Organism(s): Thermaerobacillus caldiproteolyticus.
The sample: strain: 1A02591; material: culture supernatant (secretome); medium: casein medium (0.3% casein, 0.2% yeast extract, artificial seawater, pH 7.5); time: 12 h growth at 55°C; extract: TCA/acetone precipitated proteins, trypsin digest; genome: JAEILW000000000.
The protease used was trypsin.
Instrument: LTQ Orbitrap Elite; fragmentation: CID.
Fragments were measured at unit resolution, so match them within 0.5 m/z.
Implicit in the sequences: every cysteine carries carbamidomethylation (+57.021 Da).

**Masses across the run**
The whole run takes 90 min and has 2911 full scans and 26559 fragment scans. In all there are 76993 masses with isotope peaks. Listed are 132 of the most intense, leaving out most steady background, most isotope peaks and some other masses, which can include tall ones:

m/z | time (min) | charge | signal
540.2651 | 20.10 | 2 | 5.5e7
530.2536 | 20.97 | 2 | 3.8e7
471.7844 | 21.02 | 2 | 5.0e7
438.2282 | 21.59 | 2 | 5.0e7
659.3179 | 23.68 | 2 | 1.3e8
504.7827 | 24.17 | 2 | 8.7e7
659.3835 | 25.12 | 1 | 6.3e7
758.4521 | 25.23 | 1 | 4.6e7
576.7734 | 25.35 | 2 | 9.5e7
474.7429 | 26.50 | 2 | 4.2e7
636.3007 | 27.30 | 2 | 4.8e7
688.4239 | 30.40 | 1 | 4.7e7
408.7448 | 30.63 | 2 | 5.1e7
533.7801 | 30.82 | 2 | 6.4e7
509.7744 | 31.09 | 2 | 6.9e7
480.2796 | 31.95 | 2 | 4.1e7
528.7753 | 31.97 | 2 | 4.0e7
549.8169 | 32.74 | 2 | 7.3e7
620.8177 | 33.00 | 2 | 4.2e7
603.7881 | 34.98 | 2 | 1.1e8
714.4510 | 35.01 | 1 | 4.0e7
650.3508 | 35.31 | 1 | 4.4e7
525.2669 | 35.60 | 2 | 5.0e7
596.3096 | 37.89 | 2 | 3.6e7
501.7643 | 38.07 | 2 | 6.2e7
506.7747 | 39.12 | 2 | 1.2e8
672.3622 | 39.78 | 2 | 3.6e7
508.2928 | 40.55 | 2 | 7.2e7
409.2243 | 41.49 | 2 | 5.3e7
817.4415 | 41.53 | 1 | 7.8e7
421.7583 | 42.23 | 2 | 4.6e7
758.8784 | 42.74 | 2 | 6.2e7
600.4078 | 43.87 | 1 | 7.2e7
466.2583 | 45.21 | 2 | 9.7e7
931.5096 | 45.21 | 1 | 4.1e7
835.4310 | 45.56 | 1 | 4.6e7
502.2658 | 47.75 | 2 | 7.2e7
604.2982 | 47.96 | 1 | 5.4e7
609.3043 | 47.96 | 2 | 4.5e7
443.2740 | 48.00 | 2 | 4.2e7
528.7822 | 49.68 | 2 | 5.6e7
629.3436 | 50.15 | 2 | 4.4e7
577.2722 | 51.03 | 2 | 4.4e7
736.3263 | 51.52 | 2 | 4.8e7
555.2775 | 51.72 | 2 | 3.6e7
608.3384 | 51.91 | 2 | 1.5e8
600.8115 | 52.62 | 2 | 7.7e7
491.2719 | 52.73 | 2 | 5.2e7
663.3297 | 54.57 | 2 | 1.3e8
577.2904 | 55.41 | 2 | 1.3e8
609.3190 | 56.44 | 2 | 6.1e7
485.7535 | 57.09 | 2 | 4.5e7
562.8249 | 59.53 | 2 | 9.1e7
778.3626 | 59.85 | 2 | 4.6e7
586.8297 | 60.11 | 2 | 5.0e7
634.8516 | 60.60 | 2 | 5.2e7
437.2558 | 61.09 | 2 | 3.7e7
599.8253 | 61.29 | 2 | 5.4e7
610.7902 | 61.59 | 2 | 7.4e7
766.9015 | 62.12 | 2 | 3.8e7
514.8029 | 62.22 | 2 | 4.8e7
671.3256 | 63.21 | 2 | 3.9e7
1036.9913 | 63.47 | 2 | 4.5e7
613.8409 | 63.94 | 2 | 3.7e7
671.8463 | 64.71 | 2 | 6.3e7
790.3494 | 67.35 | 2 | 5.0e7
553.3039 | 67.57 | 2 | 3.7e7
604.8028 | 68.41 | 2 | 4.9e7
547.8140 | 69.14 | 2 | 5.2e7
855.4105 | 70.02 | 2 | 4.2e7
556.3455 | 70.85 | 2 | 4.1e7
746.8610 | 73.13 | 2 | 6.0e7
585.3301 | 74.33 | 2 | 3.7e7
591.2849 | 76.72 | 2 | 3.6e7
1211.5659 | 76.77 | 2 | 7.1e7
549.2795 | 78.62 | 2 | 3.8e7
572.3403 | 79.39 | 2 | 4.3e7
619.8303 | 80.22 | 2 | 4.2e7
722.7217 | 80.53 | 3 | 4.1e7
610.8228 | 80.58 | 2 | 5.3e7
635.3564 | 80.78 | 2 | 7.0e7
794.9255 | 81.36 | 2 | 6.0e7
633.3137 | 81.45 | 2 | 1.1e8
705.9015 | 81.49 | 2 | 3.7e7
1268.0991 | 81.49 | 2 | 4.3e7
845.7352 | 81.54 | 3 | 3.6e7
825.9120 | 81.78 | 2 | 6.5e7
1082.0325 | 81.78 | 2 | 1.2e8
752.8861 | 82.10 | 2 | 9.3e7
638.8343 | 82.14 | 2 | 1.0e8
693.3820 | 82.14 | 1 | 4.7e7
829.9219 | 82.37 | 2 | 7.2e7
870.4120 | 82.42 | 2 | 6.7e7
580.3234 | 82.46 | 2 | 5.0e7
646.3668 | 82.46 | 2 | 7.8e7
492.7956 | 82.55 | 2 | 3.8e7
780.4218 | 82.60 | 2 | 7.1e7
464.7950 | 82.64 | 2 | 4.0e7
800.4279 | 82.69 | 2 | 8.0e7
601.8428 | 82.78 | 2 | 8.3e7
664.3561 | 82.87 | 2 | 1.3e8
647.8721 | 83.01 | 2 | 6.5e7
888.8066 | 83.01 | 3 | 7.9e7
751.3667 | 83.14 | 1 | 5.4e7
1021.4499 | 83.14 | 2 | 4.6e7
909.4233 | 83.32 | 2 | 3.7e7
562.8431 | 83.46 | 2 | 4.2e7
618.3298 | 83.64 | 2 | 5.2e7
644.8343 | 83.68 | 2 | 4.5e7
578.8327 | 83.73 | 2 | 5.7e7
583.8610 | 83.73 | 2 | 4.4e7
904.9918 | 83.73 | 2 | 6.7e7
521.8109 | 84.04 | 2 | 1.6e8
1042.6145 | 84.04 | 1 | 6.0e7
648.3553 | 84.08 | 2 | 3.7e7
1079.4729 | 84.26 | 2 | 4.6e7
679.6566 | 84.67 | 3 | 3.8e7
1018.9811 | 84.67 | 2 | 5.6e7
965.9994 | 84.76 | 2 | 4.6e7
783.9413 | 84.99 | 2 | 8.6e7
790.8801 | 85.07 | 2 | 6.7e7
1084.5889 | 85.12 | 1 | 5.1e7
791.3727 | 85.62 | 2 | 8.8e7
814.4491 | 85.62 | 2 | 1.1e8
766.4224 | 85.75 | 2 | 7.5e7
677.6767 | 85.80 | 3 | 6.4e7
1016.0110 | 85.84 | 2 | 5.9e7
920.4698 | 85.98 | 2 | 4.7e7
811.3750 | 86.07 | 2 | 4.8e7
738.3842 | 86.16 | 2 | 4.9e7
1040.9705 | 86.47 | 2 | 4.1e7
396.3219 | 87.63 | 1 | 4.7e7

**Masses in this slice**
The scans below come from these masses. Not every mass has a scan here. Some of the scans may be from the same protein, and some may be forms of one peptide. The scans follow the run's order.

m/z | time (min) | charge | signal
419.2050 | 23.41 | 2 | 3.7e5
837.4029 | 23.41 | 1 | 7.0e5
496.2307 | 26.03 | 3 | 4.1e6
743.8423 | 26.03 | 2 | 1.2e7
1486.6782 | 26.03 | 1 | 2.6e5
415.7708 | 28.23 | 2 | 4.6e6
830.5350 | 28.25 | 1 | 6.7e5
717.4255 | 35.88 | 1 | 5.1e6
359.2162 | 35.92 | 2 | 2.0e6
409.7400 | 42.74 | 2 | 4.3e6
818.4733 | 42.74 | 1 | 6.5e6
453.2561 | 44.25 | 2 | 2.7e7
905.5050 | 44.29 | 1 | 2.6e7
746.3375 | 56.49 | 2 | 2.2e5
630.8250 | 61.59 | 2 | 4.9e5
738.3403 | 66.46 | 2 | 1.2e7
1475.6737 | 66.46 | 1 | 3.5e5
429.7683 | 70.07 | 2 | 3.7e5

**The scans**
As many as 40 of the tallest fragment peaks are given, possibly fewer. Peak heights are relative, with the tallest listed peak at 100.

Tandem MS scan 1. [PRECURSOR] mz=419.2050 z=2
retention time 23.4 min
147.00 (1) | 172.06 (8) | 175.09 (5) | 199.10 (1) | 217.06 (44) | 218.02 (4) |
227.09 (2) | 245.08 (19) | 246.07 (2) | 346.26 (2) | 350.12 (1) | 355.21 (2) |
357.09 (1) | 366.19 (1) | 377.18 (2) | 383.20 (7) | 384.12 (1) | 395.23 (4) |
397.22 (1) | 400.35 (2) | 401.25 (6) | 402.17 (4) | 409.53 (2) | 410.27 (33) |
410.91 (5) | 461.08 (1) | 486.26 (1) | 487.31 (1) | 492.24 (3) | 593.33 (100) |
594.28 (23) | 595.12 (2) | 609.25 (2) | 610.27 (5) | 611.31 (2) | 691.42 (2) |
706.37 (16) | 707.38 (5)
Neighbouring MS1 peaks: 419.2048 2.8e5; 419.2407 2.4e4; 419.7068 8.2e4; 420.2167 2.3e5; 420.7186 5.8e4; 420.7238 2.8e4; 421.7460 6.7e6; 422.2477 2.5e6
Best hit: MITDTEK, 98%
Protein: Chaperonin GroEL (groEL, A0A7V9ZA54, Thermaerobacillus caldiproteolyticus)
Annotation:
593.33,y5
217.06,a2
410.27,prec-H2O++
594.28,y5 13C
245.08,b2
706.37,y6
707.38,y6 13C
492.24,y4
346.26,b3

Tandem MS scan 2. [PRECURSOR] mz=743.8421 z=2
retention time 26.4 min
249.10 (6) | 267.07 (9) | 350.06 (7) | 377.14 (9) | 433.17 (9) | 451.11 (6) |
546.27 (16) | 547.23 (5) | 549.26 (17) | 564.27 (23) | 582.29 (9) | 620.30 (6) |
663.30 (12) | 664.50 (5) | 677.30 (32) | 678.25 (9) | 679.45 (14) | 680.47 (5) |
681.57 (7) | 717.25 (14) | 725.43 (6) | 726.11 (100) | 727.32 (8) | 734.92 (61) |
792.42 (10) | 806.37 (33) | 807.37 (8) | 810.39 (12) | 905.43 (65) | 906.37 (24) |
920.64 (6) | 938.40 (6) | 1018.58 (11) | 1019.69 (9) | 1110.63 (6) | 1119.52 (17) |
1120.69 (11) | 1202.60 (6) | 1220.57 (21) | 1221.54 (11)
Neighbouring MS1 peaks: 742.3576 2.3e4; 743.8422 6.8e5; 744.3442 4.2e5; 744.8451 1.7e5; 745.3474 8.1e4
Best hit: EHTTIVEGAGDSDR, 99%
Protein: Chaperonin GroEL (groEL, A0A7V9ZA54, Thermaerobacillus caldiproteolyticus)
Annotation:
905.43,y9
734.92,prec-H2O++
806.37,y8
677.30,y7
906.37,y9 13C
564.27,b5-H2O
1220.57,y12
549.26,y5
1119.52,y11
679.45,y13++
663.30,b6-H2O
810.39,b7
1018.58,y10
1221.54,y12 13C
1120.69,y11 13C
792.42,b7-H2O
377.14,y3
582.29,b5
267.07,b2
678.25,y7 13C
1019.69,y10 13C
807.37,y8 13C
350.06,b3-H2O
920.64,b9-H2O
249.10,b2-H2O
451.11,b4-H2O
938.40,b9
1110.63,b11
620.30,y6
1202.60,y12-H2O

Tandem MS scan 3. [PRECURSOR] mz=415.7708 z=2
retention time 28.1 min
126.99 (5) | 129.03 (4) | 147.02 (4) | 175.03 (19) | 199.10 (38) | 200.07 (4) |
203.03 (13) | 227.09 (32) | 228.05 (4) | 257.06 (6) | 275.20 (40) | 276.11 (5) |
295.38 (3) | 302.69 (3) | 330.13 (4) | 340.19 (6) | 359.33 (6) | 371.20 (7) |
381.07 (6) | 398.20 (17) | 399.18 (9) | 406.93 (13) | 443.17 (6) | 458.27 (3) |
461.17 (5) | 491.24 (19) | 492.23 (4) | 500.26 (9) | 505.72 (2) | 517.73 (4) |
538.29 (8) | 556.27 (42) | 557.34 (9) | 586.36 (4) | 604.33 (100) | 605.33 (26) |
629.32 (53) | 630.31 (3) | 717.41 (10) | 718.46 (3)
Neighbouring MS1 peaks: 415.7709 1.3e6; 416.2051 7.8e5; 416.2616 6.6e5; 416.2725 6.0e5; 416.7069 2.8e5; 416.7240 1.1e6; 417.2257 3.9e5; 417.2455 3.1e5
Best hit: ILITDKK, 98%
Protein: Chaperonin GroEL (groEL, A0A7V9ZA54, Thermaerobacillus caldiproteolyticus)
Annotation:
604.33,y5
556.27,b5
275.20,y2
199.10,a2
227.09,b2
605.33,y5 13C
491.24,y4
406.93,prec-H2O++
717.41,y6
557.34,b5 13C
538.29,b5-H2O
257.06,y2-H2O
359.33,y6++
340.19,b3
492.23,y4 13C
586.36,y5-H2O
129.03,y1-H2O
147.02,y1
302.69,y5++
718.46,y6 13C

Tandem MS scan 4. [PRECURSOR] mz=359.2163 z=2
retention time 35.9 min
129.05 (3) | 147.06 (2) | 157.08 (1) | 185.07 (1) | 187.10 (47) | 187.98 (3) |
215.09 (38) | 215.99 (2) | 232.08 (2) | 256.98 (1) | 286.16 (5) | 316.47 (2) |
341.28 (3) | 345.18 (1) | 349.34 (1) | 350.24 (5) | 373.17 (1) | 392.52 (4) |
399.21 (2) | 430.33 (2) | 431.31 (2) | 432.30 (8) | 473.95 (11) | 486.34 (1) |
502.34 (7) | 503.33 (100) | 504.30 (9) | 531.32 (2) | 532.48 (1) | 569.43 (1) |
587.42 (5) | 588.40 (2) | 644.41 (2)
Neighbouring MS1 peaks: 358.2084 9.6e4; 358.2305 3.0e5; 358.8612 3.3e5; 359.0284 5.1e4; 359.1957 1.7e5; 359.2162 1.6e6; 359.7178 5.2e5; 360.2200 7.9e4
Best hit: TIASLGR, 95%
Protein: Chaperonin GroEL (groEL, A0A7V9ZA54, Thermaerobacillus caldiproteolyticus)
Annotation:
503.33,y5
187.10,a2
215.09,b2
504.30,y5 13C
432.30,y4
350.24,prec-H2O++
286.16,b3

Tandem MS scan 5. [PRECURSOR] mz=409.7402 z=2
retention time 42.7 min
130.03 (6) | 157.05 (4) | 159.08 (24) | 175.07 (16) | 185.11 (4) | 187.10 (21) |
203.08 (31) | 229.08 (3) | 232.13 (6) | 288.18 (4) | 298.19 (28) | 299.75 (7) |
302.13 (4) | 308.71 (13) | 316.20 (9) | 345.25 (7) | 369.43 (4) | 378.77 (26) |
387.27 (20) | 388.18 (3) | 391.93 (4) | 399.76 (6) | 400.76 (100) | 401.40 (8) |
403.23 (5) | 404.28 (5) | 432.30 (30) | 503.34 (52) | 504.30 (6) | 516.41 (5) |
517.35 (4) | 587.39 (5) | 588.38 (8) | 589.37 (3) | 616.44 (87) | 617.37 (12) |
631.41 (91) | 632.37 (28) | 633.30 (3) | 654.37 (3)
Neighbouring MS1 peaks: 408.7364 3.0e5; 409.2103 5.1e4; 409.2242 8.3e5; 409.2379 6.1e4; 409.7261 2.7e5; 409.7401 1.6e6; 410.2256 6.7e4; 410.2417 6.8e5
Compared with scan 4, this peptide measures about 101.05 Da heavier. Shared peaks include that scan's y4 and y5. Moved by the same mass: that scan's b2 to 316.20 (b3 here), b3 to 387.27 (b4 here).
Best hit: TTIASLGR, 99%
Protein: Chaperonin GroEL (groEL, A0A7V9ZA54, Thermaerobacillus caldiproteolyticus)
Annotation:
400.76,prec-H2O++
616.44,y6
503.34,y5
203.08,b2
432.30,y4
298.19,b3-H2O
387.27,b4
175.07,y1 or a2
308.71,y6++
617.37,y6 13C
316.20,b3
345.25,y3
504.30,y5 13C
232.13,y2
587.39,b6
185.11,b2-H2O
157.05,y1-H2O
288.18,a3
388.18,b4 13C

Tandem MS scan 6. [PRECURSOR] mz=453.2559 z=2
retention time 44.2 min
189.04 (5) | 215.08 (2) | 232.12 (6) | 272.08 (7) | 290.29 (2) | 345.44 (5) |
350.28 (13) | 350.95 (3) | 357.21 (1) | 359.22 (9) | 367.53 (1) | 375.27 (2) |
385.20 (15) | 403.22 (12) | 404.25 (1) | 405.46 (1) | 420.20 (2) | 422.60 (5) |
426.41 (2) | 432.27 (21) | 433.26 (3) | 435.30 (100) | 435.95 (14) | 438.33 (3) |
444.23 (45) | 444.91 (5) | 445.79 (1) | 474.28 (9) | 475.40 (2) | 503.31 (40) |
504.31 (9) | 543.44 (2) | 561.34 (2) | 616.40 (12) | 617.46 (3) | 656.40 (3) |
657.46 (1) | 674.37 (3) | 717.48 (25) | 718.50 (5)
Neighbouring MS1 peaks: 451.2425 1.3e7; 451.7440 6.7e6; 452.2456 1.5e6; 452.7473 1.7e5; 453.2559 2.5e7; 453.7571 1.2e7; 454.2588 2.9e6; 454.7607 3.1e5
Compared with scan 5, this peptide measures about 87.03 Da heavier. Shared peaks include that scan's y2, y4, y5 and y6. Shifted by that mass: scan 5's b2 to 290.29 (b3 here), b3 to 403.22 (b4 here), b4 to 474.28 (b5 here), b6 to 674.37 (b7 here).
Best hit: STTIASLGR, 99%
Protein: Chaperonin GroEL (groEL, A0A7V9ZA54, Thermaerobacillus caldiproteolyticus)
Annotation:
444.23,prec-H2O++
503.31,y5
717.48,y7
432.27,y4
385.20,b4-H2O
350.28,y7-H2O++
616.40,y6
403.22,b4
474.28,b5
359.22,y7++
504.31,y5 13C
272.08,b3-H2O
232.12,y2
718.50,y7 13C
189.04,b2
433.26,y4 13C
617.46,y6 13C
674.37,b7
656.40,b7-H2O
375.27,a4
215.08,y2-NH3
290.29,b3
561.34,b6
475.40,b5 13C
404.25,b4 13C

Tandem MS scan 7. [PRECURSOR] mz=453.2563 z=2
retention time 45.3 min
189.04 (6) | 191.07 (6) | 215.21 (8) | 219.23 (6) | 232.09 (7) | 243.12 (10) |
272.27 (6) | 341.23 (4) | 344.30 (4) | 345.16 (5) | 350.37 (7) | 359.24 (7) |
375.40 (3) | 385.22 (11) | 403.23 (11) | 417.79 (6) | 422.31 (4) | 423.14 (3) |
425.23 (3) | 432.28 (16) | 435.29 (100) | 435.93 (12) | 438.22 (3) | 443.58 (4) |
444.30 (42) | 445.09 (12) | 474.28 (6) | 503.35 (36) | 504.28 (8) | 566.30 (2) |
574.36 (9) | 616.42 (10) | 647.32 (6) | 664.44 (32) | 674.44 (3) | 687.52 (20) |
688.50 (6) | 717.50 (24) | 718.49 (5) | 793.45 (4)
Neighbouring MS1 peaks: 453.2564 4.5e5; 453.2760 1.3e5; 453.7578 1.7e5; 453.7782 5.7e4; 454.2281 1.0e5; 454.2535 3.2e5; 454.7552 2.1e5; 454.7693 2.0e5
The same precursor as scan 6. Recurring here: scan 6's b5, b7, y2, y4, y5, y6, y7 and y7++.
Best hit: STTIASLGR, 99%
Protein: Chaperonin GroEL (groEL, A0A7V9ZA54, Thermaerobacillus caldiproteolyticus)
Annotation:
444.30,prec-H2O++
503.35,y5
717.50,y7
432.28,y4
385.22,b4-H2O
403.23,b4
616.42,y6
215.21,y2-NH3
504.28,y5 13C
232.09,y2
359.24,y7++
189.04,b2
474.28,b5
272.27,b3-H2O
345.16,y3
718.49,y7 13C
674.44,b7

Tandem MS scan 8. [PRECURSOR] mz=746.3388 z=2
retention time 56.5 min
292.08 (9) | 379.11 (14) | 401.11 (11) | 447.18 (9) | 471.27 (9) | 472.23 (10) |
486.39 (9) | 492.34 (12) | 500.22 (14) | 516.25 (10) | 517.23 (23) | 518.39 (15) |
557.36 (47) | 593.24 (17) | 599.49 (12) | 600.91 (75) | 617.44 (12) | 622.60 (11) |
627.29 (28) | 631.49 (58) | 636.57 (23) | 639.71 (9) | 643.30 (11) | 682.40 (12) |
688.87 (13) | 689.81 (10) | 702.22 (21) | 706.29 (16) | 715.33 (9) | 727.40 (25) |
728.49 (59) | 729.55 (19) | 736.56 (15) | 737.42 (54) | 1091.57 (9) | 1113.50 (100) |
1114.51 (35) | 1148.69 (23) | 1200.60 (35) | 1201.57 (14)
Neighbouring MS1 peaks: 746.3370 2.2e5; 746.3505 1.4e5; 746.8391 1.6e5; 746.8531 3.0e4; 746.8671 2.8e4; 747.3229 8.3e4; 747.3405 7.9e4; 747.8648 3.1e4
Compared with scan 1, the neutral mass is about 654.27 Da heavier. Recurring here: that scan's y4, y5 and y6.
Best hit: GYASPYM[Oxidation]ITDTEK, 99%
Protein: Chaperonin GroEL (groEL, A0A7V9ZA54, Thermaerobacillus caldiproteolyticus)
Annotation:
1113.50,y9
600.91,y10++
737.42,prec-H2O++
557.36,y9++
1200.60,y10
1114.51,y9 13C
627.29,y11-H2O++
593.24,y5
706.29,y6
1201.57,y10 13C
379.11,b4
492.34,y4
292.08,b3

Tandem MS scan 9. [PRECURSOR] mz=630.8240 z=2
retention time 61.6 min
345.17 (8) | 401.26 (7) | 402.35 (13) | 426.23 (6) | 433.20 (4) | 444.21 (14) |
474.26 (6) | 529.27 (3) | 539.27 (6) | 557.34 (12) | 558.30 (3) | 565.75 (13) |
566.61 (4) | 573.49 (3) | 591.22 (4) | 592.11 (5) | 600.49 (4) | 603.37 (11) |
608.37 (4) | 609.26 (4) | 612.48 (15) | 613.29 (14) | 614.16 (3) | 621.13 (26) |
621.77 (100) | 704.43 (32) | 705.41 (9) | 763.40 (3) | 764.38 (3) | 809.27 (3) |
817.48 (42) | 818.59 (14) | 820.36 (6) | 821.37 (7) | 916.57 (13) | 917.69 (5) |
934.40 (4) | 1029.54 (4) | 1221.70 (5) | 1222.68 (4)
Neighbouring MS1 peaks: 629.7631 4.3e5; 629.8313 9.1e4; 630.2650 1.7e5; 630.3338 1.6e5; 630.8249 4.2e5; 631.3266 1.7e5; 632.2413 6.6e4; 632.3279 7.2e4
Best hit: TGGEVITEELGR, 99%
Protein: Chaperonin GroEL (groEL, A0A7V9ZA54, Thermaerobacillus caldiproteolyticus)
Annotation:
621.77,prec-H2O++
817.48,y7
704.43,y6
818.59,y7 13C
444.21,b5
916.57,y8
557.34,b6
603.37,y5
705.41,y6 13C
345.17,b4 or y3
426.23,b5-H2O
539.27,b6-H2O
474.26,y4
917.69,y8 13C
1029.54,b10
529.27,a6
558.30,b6 13C

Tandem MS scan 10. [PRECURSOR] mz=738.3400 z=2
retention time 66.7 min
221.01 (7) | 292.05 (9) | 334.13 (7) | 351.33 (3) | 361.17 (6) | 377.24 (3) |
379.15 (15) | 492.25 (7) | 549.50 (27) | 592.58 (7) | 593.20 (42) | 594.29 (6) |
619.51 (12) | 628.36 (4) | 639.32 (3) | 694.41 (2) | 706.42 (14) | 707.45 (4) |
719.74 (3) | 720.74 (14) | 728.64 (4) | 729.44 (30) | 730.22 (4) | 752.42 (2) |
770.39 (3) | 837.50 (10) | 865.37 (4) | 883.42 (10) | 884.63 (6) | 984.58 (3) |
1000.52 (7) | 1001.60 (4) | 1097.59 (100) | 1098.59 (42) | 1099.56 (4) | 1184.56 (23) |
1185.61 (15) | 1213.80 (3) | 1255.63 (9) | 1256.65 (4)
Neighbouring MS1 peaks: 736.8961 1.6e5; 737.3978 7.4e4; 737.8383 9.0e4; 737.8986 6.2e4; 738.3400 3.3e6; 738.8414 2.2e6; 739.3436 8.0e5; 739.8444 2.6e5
Compared with scan 8, the neutral mass is about 16.00 Da lighter. The peaks in common include that scan's b3, b4, y4, y5 and y6. Shifted by that mass, divided by the ion's charge: scan 8's y9 to 1097.59, y9++ to 549.50, y10 to 1184.56.
Best hit: GYASPYMITDTEK, 99%
Protein: Chaperonin GroEL (groEL, A0A7V9ZA54, Thermaerobacillus caldiproteolyticus)
Annotation:
1097.59,y9
1098.59,y9 13C
593.20,y5
729.44,prec-H2O++
549.50,y9++
1184.56,y10
1185.61,y10 13C
379.15,b4
706.42,y6
619.51,y11-H2O++
837.50,y7
883.42,b8
292.05,b3
1255.63,y11
221.01,b2
1000.52,y8
492.25,y4
361.17,b4-H2O
594.29,y5 13C
1256.65,y11 13C
628.36,y11++
865.37,b8-H2O
707.45,y6 13C
1001.60,y8 13C
770.39,b7
984.58,b9
351.33,a4
377.24,y3
639.32,b6
752.42,b7-H2O

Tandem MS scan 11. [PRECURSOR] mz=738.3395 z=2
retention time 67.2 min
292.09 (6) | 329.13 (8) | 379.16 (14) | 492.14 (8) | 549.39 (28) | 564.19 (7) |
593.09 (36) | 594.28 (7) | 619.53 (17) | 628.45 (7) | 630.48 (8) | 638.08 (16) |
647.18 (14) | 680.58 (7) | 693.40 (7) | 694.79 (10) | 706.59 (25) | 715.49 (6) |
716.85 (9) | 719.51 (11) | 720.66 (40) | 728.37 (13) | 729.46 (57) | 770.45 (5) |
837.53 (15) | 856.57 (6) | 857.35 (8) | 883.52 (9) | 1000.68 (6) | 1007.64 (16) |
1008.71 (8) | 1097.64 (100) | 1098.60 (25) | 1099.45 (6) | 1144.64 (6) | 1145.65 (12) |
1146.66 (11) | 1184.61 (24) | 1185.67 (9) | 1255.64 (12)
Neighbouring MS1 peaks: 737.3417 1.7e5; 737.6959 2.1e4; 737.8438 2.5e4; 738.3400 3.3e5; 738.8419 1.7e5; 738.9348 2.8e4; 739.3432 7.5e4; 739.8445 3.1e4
The same precursor as scan 10. Shared peaks include scan 10's y6, y7, y8, y9, y9++, y10, y11 and y11++.
Best hit: GYASPYMITDTEK, 99%
Protein: Chaperonin GroEL (groEL, A0A7V9ZA54, Thermaerobacillus caldiproteolyticus)
Annotation:
1097.64,y9
729.46,prec-H2O++
593.09,y10++ or y5
549.39,y9++
706.59,y6
1098.60,y9 13C
1184.61,y10
619.53,y11-H2O++
837.53,y7
379.16,b4
1255.64,y11
883.52,b8
1185.67,y10 13C
492.14,y4
628.45,y11++
292.09,b3
1000.68,y8
770.45,b7

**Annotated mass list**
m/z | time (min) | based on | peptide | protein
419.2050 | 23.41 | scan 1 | MITDTEK | groEL
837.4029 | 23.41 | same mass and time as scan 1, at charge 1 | MITDTEK | groEL
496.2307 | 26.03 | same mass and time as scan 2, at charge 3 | EHTTIVEGAGDSDR | groEL
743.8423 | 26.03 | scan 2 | EHTTIVEGAGDSDR | groEL
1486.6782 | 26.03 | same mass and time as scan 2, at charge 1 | EHTTIVEGAGDSDR | groEL
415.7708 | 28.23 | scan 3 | ILITDKK | groEL
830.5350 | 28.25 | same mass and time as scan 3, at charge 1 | ILITDKK | groEL
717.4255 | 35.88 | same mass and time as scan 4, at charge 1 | TIASLGR | groEL
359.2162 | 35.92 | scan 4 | TIASLGR | groEL
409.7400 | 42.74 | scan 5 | TTIASLGR | groEL
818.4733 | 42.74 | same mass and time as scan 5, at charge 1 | TTIASLGR | groEL
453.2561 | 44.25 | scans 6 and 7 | STTIASLGR | groEL
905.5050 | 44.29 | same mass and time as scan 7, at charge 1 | STTIASLGR | groEL
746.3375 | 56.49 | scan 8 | GYASPYM[Oxidation]ITDTEK | groEL
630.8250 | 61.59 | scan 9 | TGGEVITEELGR | groEL
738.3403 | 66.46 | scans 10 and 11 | GYASPYMITDTEK | groEL
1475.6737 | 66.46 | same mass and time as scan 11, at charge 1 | GYASPYMITDTEK | groEL
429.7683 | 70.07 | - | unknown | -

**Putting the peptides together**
- Scans 1, 2, 3, 4, 5, 6, 7, 8, 9, 10 and 11: 8 peptides of Chaperonin GroEL (groEL, A0A7V9ZA54, Thermaerobacillus caldiproteolyticus). These scans cover residues 196-208, 218-224, 294-305, 309-317 and 326-339 of its 540 residues.